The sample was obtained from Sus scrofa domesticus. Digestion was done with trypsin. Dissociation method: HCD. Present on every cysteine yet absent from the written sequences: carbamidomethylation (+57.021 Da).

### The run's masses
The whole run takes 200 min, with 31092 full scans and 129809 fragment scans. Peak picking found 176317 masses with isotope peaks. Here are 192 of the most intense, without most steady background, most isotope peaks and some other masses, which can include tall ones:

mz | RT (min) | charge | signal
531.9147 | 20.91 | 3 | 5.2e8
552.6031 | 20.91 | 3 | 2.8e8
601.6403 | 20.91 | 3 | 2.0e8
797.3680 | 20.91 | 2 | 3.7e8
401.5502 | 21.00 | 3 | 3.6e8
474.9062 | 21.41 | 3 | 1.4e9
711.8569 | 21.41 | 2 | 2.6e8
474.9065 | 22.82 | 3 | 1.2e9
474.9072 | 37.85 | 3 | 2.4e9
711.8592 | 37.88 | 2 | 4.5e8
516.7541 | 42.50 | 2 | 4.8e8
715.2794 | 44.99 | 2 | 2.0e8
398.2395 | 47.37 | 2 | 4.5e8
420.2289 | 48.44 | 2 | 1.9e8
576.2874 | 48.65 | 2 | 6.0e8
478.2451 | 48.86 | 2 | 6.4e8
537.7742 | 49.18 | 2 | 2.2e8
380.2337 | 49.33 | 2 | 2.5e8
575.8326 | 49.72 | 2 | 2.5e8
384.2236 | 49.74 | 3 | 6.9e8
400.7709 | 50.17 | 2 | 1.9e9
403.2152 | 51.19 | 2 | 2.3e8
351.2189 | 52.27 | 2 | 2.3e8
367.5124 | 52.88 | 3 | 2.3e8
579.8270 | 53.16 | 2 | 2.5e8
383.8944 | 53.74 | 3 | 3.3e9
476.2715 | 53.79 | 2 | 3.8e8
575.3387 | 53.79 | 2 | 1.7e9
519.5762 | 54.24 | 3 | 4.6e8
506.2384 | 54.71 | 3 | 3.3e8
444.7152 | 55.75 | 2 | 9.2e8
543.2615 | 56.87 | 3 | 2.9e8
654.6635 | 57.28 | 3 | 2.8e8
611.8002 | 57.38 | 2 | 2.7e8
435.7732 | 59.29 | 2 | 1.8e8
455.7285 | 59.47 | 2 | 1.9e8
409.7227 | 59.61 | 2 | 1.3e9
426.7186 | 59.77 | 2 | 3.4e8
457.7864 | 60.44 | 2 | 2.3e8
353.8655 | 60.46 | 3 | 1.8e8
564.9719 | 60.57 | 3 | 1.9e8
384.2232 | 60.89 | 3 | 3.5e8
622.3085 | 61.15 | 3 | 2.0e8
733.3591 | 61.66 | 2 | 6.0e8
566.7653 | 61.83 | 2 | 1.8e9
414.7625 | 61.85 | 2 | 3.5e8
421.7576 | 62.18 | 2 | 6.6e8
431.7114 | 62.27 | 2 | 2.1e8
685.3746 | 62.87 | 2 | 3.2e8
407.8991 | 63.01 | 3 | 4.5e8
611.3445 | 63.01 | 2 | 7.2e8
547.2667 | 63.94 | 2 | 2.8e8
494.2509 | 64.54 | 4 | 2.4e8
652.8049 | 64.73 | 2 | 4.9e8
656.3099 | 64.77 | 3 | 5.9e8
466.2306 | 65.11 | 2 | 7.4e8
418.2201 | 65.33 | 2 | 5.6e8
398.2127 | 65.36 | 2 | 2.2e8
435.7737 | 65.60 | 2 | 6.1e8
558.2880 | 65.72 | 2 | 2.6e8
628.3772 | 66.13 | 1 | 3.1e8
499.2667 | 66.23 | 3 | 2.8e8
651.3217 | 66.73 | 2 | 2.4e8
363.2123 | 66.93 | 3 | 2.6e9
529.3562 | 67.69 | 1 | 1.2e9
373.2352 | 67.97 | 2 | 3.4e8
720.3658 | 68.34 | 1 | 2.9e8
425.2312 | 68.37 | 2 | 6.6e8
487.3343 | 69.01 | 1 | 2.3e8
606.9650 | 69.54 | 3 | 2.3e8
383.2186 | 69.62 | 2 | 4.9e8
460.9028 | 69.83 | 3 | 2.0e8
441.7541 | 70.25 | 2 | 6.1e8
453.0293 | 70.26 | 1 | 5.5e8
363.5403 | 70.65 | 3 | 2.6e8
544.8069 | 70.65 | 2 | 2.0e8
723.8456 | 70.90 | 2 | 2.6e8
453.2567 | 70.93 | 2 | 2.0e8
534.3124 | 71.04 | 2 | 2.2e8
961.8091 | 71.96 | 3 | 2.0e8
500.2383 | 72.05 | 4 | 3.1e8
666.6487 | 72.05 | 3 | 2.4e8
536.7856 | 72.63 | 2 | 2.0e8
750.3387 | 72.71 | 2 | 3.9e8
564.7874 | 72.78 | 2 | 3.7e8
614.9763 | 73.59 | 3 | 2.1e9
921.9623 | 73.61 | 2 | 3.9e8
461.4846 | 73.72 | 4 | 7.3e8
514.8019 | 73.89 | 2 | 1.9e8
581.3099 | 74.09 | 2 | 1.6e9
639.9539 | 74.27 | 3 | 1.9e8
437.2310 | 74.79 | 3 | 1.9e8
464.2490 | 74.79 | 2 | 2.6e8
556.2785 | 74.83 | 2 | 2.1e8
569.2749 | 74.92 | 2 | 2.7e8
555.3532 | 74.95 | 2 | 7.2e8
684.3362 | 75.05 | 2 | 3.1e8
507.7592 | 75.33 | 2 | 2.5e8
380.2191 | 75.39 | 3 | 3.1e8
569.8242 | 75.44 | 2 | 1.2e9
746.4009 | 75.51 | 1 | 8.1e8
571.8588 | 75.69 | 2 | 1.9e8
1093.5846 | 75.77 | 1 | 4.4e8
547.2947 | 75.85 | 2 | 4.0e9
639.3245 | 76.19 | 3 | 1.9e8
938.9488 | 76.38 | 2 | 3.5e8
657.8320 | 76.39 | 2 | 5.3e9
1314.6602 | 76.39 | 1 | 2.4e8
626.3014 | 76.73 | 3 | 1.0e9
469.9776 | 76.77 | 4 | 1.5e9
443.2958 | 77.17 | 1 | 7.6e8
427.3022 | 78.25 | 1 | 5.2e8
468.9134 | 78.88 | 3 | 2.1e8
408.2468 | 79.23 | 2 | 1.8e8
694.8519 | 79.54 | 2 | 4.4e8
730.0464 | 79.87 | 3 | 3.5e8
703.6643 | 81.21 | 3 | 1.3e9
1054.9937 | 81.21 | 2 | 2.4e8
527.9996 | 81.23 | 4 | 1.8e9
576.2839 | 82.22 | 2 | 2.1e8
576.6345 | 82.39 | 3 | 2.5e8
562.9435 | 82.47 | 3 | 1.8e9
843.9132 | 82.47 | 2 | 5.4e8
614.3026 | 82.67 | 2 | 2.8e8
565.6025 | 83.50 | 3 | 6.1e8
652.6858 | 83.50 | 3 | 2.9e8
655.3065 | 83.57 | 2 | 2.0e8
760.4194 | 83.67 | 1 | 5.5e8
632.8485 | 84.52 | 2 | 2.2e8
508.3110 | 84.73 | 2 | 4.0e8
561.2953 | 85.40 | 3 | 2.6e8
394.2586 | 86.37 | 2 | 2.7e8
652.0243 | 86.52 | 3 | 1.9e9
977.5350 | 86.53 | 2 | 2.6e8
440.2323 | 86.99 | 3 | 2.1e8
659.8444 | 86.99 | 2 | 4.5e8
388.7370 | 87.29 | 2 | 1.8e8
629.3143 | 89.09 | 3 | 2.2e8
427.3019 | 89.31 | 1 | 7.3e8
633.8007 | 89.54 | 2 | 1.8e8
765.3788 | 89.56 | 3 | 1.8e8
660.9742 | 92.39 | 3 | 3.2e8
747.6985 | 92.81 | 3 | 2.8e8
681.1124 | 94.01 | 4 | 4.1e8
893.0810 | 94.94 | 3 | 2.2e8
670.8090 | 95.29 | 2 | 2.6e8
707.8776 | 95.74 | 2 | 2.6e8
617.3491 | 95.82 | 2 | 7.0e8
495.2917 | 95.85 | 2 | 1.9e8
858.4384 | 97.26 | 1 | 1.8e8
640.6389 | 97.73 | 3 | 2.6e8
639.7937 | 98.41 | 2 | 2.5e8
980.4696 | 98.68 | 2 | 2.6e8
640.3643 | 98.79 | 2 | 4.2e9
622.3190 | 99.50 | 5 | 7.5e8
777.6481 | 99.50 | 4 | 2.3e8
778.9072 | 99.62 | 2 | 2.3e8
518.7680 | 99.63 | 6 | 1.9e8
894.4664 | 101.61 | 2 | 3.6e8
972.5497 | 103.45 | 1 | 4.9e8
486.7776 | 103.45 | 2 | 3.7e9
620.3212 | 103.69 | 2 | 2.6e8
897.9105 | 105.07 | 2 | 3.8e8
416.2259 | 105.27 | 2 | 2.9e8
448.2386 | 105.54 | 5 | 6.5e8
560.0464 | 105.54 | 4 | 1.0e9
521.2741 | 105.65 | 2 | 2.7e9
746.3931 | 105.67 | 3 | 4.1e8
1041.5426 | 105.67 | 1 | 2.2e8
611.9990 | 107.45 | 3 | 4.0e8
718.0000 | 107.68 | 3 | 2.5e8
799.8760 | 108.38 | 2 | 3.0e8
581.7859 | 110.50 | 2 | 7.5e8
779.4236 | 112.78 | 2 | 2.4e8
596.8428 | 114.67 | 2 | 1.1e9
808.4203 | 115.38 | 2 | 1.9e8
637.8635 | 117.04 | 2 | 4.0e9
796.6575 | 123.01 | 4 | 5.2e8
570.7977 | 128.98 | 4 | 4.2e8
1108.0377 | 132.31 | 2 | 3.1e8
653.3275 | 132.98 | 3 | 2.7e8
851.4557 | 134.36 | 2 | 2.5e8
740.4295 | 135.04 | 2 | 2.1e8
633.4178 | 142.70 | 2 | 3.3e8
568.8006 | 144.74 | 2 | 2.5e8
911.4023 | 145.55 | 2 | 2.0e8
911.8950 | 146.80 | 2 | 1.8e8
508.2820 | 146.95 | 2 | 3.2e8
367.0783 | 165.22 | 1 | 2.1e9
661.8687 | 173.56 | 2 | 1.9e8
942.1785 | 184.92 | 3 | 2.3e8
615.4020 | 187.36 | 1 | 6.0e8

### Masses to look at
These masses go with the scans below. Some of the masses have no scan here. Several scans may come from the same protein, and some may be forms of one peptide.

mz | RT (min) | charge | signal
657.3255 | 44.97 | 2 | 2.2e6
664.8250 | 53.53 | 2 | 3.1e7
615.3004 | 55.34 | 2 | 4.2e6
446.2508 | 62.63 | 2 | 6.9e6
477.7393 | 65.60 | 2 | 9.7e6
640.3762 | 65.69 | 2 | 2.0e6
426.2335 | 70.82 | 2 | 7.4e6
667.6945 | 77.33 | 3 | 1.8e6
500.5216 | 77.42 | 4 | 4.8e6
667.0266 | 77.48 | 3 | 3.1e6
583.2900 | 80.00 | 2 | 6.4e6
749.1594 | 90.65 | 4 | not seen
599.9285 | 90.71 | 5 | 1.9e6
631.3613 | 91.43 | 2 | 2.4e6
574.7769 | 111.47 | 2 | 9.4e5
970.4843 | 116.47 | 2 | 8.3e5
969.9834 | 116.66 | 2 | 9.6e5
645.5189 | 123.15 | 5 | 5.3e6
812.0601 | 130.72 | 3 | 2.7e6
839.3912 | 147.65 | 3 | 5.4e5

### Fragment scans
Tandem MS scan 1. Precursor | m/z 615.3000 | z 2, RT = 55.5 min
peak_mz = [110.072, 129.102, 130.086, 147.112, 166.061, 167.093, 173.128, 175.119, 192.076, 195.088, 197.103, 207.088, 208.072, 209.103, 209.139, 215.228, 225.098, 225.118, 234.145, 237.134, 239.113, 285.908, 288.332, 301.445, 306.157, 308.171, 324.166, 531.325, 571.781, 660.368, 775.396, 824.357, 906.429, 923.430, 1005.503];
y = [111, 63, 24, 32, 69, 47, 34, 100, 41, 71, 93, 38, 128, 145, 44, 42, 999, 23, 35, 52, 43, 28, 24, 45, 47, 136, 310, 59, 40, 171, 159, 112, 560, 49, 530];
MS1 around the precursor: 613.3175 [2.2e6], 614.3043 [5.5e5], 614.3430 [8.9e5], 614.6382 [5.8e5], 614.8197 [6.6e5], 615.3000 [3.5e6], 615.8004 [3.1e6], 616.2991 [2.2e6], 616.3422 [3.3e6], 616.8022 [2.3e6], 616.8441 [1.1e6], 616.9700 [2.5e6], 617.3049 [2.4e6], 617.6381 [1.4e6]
Proposed peptides:
#1 SHVMDEATALR (secure)
Protein: Plectin (A0A480IPA8)
Ions assigned: imm(H) (110.07); y(1) (175.12); a(2) (197.10); b(2)-H2O (207.09); int(HV-CO) (209.14); b(2) (225.10); int(HV) (237.13); b(3)-H2O (306.16); b(3) (324.17); y(5) (531.33); y(10)++ (571.78); y(6) (660.37); y(7) (775.40); y(8) (906.43); y(9) (1005.50)

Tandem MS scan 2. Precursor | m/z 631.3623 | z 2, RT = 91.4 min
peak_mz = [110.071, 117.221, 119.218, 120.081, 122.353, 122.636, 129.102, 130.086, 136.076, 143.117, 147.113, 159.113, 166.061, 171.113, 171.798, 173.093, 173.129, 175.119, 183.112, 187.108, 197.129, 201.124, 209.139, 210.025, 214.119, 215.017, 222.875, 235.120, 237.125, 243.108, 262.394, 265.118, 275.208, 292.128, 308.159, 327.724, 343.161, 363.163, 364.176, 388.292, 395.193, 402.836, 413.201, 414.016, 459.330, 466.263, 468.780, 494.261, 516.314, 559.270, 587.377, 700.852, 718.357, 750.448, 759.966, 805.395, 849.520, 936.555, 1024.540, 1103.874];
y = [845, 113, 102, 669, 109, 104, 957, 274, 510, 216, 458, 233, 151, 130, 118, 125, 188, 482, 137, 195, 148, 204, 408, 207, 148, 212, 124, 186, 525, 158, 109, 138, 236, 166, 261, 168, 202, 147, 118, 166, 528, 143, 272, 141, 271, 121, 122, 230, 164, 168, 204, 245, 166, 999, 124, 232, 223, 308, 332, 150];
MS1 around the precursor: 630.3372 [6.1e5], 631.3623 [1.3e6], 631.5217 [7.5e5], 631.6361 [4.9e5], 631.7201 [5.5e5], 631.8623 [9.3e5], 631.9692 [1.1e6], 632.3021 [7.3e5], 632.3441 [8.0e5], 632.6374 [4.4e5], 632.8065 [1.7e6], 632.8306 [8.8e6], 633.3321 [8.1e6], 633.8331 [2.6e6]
Proposed peptides:
#1 (-17.03)-QTLSVYQALKK (secure)
Protein: Plectin (A0A480IPA8)
Ions assigned: y(1)-H2O (129.10); y(1)-NH3 (130.09); imm(Y) (136.08); y(1) (147.11); y(2) (275.21); b(3)-H2O (308.16); int(YQA) (363.16); y(3) (388.29); b(4)-H2O (395.19); b(4) (413.20); y(4) (459.33); y(8)++ (468.78); b(5)-H2O (494.26); y(9)-H2O++ (516.31); y(6) (750.45); y(7) (849.52); y(8) (936.56)

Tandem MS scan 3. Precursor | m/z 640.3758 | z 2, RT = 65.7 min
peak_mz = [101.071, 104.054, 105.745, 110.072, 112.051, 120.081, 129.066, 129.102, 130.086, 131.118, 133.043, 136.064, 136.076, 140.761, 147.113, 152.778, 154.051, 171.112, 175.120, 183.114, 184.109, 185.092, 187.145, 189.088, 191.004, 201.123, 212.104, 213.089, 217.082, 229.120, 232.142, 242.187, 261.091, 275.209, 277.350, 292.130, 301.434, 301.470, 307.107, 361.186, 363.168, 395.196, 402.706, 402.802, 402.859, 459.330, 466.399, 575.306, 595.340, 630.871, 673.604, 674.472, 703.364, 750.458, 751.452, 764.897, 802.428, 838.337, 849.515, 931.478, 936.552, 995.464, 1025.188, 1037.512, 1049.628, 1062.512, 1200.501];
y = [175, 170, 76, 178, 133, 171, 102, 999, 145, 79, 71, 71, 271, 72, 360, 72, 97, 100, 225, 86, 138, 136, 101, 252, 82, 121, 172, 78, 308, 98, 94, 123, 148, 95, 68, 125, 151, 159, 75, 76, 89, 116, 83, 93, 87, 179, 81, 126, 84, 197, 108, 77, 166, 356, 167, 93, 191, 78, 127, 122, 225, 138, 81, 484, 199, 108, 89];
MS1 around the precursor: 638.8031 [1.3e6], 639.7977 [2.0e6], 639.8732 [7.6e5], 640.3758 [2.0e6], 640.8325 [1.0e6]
Proposed peptides:
#1 QTLSVYQALKK isolated at M+1 (secure)
Protein: Plectin (A0A480IPA8)
Ions assigned: a(1) (101.07); y(1)-H2O (129.10); y(1)-NH3 (130.09); imm(Y) (136.08); y(1) (147.11); b(2)-H2O (212.10); b(2)-NH3 (213.09); y(2) (275.21); int(YQA) (363.17); y(4) (459.33); parent-H2O++ (630.87); y(6) (750.46); y(7) (849.52); y(8) (936.55); y(9) (1049.63)

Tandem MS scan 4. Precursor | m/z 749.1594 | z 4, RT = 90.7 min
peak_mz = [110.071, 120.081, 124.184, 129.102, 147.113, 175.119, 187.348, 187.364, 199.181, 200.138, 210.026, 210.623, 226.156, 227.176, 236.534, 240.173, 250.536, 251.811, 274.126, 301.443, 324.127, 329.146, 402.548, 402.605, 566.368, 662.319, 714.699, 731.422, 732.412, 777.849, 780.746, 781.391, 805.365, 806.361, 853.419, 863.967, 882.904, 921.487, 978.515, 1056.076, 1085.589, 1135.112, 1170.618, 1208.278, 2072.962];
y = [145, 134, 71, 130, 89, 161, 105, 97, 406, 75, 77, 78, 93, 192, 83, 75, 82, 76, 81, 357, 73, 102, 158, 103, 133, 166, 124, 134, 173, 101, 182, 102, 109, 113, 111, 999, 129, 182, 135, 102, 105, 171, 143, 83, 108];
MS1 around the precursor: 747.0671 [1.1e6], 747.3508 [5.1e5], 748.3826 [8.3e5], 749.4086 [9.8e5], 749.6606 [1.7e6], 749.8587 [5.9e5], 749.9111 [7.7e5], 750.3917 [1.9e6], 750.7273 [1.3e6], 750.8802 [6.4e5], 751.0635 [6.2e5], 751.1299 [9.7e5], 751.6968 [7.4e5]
Proposed peptides:
#1 LLEAQVATGGVIDPVHSHRVPLAVACQR (probable)
Protein: Plectin (A0A480IPA8)
Ions assigned: imm(H) (110.07); y(1) (175.12); a(2) (199.18); b(2) (227.18); int(EAQ) (329.15); y(22)+++ (780.75); y(15)++ (863.97); y(16)++ (921.49); y(19)++ (1056.08); y(21)++ (1135.11); y(22)++ (1170.62)

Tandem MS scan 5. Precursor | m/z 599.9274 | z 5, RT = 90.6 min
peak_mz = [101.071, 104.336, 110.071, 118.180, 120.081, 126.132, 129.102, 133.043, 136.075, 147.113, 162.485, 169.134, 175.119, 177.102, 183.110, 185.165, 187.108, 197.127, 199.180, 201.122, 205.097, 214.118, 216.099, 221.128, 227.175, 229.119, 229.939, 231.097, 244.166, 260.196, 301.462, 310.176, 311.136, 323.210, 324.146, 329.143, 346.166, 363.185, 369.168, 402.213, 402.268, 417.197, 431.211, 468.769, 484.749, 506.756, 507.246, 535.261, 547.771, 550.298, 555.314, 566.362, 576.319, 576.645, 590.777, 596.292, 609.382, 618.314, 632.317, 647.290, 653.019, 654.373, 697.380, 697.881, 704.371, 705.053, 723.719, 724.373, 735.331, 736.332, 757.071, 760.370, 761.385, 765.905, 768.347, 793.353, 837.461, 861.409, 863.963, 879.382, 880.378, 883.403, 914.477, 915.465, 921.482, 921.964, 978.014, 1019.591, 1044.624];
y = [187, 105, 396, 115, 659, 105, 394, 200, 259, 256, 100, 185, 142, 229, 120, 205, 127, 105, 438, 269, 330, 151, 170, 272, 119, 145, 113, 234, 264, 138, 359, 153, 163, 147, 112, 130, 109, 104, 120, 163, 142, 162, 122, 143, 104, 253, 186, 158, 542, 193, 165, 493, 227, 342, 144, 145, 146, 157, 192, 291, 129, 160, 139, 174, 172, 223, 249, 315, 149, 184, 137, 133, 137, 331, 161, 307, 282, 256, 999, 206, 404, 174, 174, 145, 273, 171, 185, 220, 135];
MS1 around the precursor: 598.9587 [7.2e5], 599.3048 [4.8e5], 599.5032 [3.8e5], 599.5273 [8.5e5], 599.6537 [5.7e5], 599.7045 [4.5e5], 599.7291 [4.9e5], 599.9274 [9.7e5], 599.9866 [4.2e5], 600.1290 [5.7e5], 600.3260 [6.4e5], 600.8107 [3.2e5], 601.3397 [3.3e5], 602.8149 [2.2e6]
Proposed peptides:
#1 LLEAQVATGGVIDPVHSHRVPLAVACQR isolated at M+2 (probable)
Protein: Plectin (A0A480IPA8)
Ions assigned: imm(Q) (101.07); imm(H) (110.07); imm(C(cam)) (133.04); y(1) (175.12); a(2) (199.18); int(GGV) (214.12); int(TGG) (216.10); b(2) (227.18); int(EAQ-H2O) (311.14); int(EAQ) (329.14); b(5) (555.31); y(15)+++ (576.32); b(6) (654.37); y(12)++ (697.38); y(12)++ iso1 (697.88); y(19)+++ (704.37); y(21)+++ (757.07); y(13)++ (765.91); y(15)++ (863.96); y(8) (914.48); y(16)++ (921.48); y(17)++ (978.01)

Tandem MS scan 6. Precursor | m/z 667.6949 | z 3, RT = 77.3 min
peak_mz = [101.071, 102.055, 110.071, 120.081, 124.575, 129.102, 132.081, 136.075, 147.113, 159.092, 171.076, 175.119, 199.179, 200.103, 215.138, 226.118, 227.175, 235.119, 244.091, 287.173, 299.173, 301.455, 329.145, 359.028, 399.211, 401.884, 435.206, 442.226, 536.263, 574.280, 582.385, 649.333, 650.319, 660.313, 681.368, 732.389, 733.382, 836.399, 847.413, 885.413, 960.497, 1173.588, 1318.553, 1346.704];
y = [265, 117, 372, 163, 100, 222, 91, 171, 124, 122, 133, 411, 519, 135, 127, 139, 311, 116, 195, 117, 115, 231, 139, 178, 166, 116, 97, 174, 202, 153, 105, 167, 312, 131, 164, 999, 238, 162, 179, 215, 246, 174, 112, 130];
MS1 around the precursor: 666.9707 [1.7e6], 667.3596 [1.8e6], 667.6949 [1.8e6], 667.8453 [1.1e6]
Proposed peptides:
#1 LLEAQVATGGVIDPVHSHR isolated at M+2 (probable)
Protein: Plectin (A0A480IPA8)
Ions assigned: imm(Q) (101.07); imm(E) (102.06); imm(H) (110.07); y(1) (175.12); a(2) (199.18); b(2) (227.18); int(AQV) (299.17); int(EAQ) (329.15); y(3) (399.21); int(LEAQ) (442.23); y(4) (536.26); y(6) (732.39); y(7) (847.41); y(8) (960.50)

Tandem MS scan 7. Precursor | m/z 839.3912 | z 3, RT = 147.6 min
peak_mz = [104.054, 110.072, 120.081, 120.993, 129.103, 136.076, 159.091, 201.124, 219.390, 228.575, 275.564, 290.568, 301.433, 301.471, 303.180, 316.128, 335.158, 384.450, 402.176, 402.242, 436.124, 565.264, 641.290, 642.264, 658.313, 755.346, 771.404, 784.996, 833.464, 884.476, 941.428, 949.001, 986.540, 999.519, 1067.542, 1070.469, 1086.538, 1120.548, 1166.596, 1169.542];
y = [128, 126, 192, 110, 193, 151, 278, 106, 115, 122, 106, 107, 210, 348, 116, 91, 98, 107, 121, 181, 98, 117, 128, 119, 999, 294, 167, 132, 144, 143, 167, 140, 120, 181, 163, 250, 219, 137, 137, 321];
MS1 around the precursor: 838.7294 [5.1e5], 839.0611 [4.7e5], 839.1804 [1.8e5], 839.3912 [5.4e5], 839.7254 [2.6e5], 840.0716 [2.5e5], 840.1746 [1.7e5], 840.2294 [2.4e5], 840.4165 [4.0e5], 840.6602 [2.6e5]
Proposed peptides:
#1 HGGATMSLWEVMQ(+0.98)SDLIPEEQR isolated at M+1 (uncertain)
#2 HGGATMSLWEVMQSDLIPEEQR isolated at M+2 (outside chance)
Protein: Plectin (A0A480IPA8)
Ions assigned for the leading candidate: imm(M) (104.05); imm(H) (110.07); imm(W) (159.09); int(SL) (201.12); y(2) (303.18); int(WE) (316.13); y(5)-NH3 (641.29); b(7) (642.26); y(5) (658.31); b(8) (755.35); y(6) (771.40); y(7) (884.48); b(9) (941.43); y(8) (999.52); b(10) (1070.47); y(9) (1086.54); b(11) (1169.54)

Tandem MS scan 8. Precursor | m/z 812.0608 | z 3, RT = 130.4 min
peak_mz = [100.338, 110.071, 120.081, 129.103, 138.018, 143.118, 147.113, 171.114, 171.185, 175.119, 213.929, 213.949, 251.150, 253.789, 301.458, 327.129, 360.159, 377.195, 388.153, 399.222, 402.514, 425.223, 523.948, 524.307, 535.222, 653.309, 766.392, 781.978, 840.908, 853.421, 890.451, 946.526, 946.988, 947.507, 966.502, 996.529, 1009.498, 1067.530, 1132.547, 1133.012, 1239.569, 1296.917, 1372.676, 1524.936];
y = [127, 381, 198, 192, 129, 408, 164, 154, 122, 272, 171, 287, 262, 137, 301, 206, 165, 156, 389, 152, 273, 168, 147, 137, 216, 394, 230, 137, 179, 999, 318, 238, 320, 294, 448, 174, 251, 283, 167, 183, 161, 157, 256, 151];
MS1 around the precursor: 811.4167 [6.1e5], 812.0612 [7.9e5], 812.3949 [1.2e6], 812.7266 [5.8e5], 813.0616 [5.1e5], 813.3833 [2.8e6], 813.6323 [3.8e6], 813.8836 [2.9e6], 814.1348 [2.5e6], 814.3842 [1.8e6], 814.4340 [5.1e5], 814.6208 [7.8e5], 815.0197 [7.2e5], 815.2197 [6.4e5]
Proposed peptides:
#1 AVSGYRDPYTEQTISLFEAMR (probable)
Protein: Plectin (A0A480IPA8)
Ions assigned: imm(F) (120.08); a(2) (143.12); b(2) (171.11); y(1) (175.12); y(3) (377.20); y(5) (653.31); y(6) (766.39); y(7) (853.42); y(8) (966.50); y(19)++ (1132.55); b(11) (1239.57)

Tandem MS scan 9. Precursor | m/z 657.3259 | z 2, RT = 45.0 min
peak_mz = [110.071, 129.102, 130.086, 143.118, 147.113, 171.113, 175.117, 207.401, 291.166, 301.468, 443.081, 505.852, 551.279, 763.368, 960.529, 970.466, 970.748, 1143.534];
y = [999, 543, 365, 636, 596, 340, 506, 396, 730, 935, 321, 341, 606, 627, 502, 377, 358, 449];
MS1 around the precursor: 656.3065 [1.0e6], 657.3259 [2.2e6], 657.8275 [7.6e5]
Proposed peptides:
#1 AVTGYRDPYSGK (probable)
Protein: Plectin (A0A480IPA8)
Ions assigned: y(1)-H2O (129.10); y(1)-NH3 (130.09); a(2) (143.12); y(1) (147.11); b(2) (171.11); y(3) (291.17); y(5) (551.28); b(7) (763.37); y(10) (1143.53)

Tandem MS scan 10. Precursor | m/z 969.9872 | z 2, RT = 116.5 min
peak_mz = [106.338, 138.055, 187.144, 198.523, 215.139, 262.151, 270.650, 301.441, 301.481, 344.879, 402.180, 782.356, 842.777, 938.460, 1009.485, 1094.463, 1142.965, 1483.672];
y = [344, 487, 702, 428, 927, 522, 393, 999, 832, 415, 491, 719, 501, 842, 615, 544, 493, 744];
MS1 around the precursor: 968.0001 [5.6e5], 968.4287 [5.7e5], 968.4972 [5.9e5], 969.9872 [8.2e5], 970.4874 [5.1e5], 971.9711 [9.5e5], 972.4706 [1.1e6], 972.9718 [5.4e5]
Proposed peptides:
#1 TLLQGSGCLAGVYLEDSR (probable)
Protein: Plectin (A0A480IPA8)
Ions assigned: a(2) (187.14); b(2) (215.14); y(2) (262.15); int(GCLA) (402.18); y(6) (782.36); y(8) (938.46); y(9) (1009.49); y(14) (1483.67)

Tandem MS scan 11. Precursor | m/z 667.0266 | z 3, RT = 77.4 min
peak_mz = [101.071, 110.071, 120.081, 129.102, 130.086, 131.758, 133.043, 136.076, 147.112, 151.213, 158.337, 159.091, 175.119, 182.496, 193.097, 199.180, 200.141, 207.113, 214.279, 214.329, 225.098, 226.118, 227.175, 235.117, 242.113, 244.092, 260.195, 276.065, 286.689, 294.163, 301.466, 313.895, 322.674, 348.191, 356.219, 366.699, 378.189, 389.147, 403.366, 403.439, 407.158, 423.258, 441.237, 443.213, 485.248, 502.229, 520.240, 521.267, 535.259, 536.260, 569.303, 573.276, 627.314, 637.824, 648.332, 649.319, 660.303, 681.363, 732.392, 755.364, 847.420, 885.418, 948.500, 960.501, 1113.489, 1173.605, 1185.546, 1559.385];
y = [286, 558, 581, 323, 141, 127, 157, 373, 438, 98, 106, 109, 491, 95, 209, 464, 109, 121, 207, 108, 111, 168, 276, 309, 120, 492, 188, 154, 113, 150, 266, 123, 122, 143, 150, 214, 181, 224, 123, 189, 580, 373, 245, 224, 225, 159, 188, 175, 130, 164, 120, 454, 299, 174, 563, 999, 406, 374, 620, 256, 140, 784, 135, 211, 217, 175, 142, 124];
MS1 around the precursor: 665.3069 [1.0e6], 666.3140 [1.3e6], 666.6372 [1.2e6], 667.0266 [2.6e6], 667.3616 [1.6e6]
Against scan 4, this peptide measures about 994.55 Da lighter. The peaks in common include that scan's b(2) and y(1). Shifted by that mass, divided by the ion's charge: scan 4's y(15)++ to 366.70 (y(6)++ here), y(21)++ to 637.82 (y(12)++ here).
Proposed peptides:
#1 LLEAQVATGGVIDPVHSHR (secure)
Protein: Plectin (A0A480IPA8)
Ions assigned: imm(Q) (101.07); imm(H) (110.07); y(1) (175.12); a(2) (199.18); b(2) (227.18); b(3) (356.22); y(6)++ (366.70); y(4) (536.26); y(12)++ (637.82); y(6) (732.39); y(7) (847.42); y(8) (960.50); y(11) (1173.61)

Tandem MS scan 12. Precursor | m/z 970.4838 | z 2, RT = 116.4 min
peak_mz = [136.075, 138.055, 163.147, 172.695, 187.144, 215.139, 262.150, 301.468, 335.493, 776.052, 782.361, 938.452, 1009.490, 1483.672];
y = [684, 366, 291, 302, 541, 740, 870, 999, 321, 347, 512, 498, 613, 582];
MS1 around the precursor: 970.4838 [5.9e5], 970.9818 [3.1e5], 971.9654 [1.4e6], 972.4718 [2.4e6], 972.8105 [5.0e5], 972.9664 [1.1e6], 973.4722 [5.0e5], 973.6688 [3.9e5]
Proposed peptides:
#1 TLLQGSGCLAGVYLEDSR isolated at M+1 (probable)
Protein: Plectin (A0A480IPA8)
Ions assigned: imm(Y) (136.08); a(2) (187.14); b(2) (215.14); y(2) (262.15); y(6) (782.36); y(8) (938.45); y(9) (1009.49); y(14) (1483.67)

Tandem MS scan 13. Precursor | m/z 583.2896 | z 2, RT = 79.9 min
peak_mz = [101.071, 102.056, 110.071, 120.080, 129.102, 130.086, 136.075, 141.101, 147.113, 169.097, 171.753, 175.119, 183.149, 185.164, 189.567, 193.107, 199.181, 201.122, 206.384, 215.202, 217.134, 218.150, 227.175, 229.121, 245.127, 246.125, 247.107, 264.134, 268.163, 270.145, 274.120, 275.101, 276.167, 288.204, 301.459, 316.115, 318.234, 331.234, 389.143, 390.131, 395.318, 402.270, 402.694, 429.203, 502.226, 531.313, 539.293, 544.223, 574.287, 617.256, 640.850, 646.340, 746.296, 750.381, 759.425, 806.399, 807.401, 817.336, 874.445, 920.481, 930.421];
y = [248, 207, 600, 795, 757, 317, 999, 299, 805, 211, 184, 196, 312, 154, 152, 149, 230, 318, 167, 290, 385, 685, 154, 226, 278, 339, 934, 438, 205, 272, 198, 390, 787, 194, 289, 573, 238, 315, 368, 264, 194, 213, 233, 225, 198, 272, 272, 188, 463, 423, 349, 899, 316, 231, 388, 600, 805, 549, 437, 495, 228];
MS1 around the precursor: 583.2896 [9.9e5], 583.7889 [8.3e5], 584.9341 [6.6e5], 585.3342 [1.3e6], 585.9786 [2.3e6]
Proposed peptides:
#1 QYDIDEALAK (secure)
Protein: Plectin (A0A480IPA8)
Ions assigned: a(1) (101.07); imm(E) (102.06); y(1)-H2O (129.10); y(1)-NH3 (130.09); imm(Y) (136.08); y(1) (147.11); y(2)-NH3 (201.12); y(2) (218.15); a(2) (264.13); b(2)-H2O (274.12); b(2)-NH3 (275.10); int(DEA) (316.12); y(3) (331.23); b(3)-H2O (389.14); b(3)-NH3 (390.13); y(4) (402.27); b(4)-H2O (502.23); y(5) (531.31); parent-H2O++ (574.29); b(5)-H2O (617.26); y(6) (646.34); b(6)-H2O (746.30); y(7) (759.43); b(7)-H2O (817.34); y(8) (874.45); b(8)-H2O (930.42)

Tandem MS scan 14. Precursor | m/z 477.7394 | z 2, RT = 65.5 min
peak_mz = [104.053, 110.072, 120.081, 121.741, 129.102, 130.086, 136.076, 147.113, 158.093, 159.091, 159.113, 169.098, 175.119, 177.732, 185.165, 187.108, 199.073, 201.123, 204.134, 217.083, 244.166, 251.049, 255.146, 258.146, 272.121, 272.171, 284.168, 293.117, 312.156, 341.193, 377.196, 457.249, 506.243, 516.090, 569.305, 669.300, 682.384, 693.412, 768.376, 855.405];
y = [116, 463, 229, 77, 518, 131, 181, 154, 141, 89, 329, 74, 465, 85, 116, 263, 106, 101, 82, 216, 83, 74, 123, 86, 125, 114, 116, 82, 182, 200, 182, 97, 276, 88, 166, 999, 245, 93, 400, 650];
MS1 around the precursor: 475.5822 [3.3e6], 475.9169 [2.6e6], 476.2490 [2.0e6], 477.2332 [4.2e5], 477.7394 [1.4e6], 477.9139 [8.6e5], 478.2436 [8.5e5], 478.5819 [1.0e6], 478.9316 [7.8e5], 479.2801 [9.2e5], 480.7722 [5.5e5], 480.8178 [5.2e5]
Proposed peptides:
#1 VSVYEAMR (secure)
Protein: Plectin (A0A480IPA8)
Ions assigned: imm(M) (104.05); imm(Y) (136.08); y(1)-NH3 (158.09); a(2) (159.11); b(2)-H2O (169.10); y(1) (175.12); b(2) (187.11); y(3) (377.20); y(4) (506.24); y(5) (669.30); y(6) (768.38); y(7) (855.41)

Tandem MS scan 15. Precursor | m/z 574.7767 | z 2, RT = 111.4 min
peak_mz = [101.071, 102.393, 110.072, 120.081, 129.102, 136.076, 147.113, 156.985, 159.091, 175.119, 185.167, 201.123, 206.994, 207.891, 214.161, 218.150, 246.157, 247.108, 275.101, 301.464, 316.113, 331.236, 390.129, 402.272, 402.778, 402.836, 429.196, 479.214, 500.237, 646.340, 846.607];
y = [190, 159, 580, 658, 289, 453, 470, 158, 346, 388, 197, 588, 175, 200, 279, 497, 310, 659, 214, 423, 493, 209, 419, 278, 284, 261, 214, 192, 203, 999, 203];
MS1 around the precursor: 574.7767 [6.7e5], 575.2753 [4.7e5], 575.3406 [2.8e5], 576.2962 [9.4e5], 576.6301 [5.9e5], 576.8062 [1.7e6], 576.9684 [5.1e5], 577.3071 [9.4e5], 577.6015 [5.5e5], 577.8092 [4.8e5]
Relative to scan 13, the neutral mass is about 17.03 Da lighter. Shared peaks include scan 13's y(1), y(2), y(3), y(4) and y(6).
Proposed peptides:
#1 (-17.03)-QYDIDEALAK (secure)
Protein: Plectin (A0A480IPA8)
Ions assigned: imm(Q) (101.07); y(1)-H2O (129.10); imm(Y) (136.08); y(1) (147.11); y(2)-NH3 (201.12); y(2) (218.15); a(2) (247.11); b(2) (275.10); int(DEA) (316.11); y(3) (331.24); b(3) (390.13); y(4) (402.27); int(IDEA) (429.20); y(6) (646.34)

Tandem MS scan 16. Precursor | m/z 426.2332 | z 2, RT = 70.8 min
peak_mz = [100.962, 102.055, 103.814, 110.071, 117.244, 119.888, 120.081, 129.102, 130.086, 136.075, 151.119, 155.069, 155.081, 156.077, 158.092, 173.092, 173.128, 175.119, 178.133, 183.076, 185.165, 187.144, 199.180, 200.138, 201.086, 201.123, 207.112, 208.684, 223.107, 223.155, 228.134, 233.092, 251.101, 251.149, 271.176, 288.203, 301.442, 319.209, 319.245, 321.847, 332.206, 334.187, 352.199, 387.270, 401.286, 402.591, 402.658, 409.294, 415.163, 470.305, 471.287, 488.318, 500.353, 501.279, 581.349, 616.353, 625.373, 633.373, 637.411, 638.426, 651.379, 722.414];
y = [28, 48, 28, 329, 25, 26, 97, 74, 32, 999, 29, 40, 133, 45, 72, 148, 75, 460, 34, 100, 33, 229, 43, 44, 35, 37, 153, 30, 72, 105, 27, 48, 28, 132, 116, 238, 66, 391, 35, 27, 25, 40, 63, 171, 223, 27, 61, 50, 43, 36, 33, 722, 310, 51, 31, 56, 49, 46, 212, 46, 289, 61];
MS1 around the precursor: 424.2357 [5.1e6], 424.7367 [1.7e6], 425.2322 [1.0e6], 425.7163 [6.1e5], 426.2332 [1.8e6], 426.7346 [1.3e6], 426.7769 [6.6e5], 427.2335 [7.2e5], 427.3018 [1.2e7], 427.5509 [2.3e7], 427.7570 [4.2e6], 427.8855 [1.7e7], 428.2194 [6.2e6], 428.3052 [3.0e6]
Proposed peptides:
#1 EAYSLLR (secure)
Protein: Plectin (A0A480IPA8)
Ions assigned: a(1) (102.06); imm(Y) (136.08); y(1)-NH3 (158.09); a(2) (173.09); int(SL-CO) (173.13); y(1) (175.12); b(2)-H2O (183.08); b(2) (201.09); int(SL) (201.12); int(YS-CO) (223.11); int(YS-H2O) (233.09); int(YS) (251.10); y(2)-NH3 (271.18); y(2) (288.20); y(3) (401.29); y(4)-H2O (470.31); y(4)-NH3 (471.29); y(4) (488.32); y(5)-H2O (633.37); y(5) (651.38); y(6) (722.41)

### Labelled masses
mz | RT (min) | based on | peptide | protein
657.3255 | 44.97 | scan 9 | AVTGYRDPYSGK | Plectin (A0A480IPA8)
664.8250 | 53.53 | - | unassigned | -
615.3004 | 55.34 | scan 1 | SHVMDEATALR | Plectin (A0A480IPA8)
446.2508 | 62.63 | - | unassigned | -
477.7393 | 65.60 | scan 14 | VSVYEAMR | Plectin (A0A480IPA8)
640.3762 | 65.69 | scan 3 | QTLSVYQALKK isolated at M+1 | Plectin (A0A480IPA8)
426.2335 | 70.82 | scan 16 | EAYSLLR | Plectin (A0A480IPA8)
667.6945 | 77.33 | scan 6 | LLEAQVATGGVIDPVHSHR isolated at M+2 | Plectin (A0A480IPA8)
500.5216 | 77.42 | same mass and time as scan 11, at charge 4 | LLEAQVATGGVIDPVHSHR | Plectin (A0A480IPA8)
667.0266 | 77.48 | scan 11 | LLEAQVATGGVIDPVHSHR | Plectin (A0A480IPA8)
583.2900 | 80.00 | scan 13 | QYDIDEALAK | Plectin (A0A480IPA8)
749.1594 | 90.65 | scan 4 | LLEAQVATGGVIDPVHSHRVPLAVACQR | Plectin (A0A480IPA8)
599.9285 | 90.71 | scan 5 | LLEAQVATGGVIDPVHSHRVPLAVACQR isolated at M+2 | Plectin (A0A480IPA8)
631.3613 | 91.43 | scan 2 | (-17.03)-QTLSVYQALKK | Plectin (A0A480IPA8)
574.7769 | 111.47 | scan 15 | (-17.03)-QYDIDEALAK | Plectin (A0A480IPA8)
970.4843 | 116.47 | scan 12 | TLLQGSGCLAGVYLEDSR isolated at M+1 | Plectin (A0A480IPA8)
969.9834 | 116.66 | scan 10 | TLLQGSGCLAGVYLEDSR | Plectin (A0A480IPA8)
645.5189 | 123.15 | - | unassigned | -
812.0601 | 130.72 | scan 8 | AVSGYRDPYTEQTISLFEAMR | Plectin (A0A480IPA8)
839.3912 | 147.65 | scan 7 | HGGATMSLWEVMQ(+0.98)SDLIPEEQR isolated at M+1 (uncertain) | Plectin (A0A480IPA8)

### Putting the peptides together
- Scans 1, 2, 3, 4, 5, 6, 7, 8, 9, 10, 11, 12, 13, 14, 15 and 16: 11 peptides of Plectin (A0A480IPA8). These scans cover residues 3333-3350, 3353-3360, 3448-3475, 3564-3585, 3645-3651, 3686-3696, 3751-3771, 3884-3894, 3994-4005 and 4186-4195 of its 4531 residues.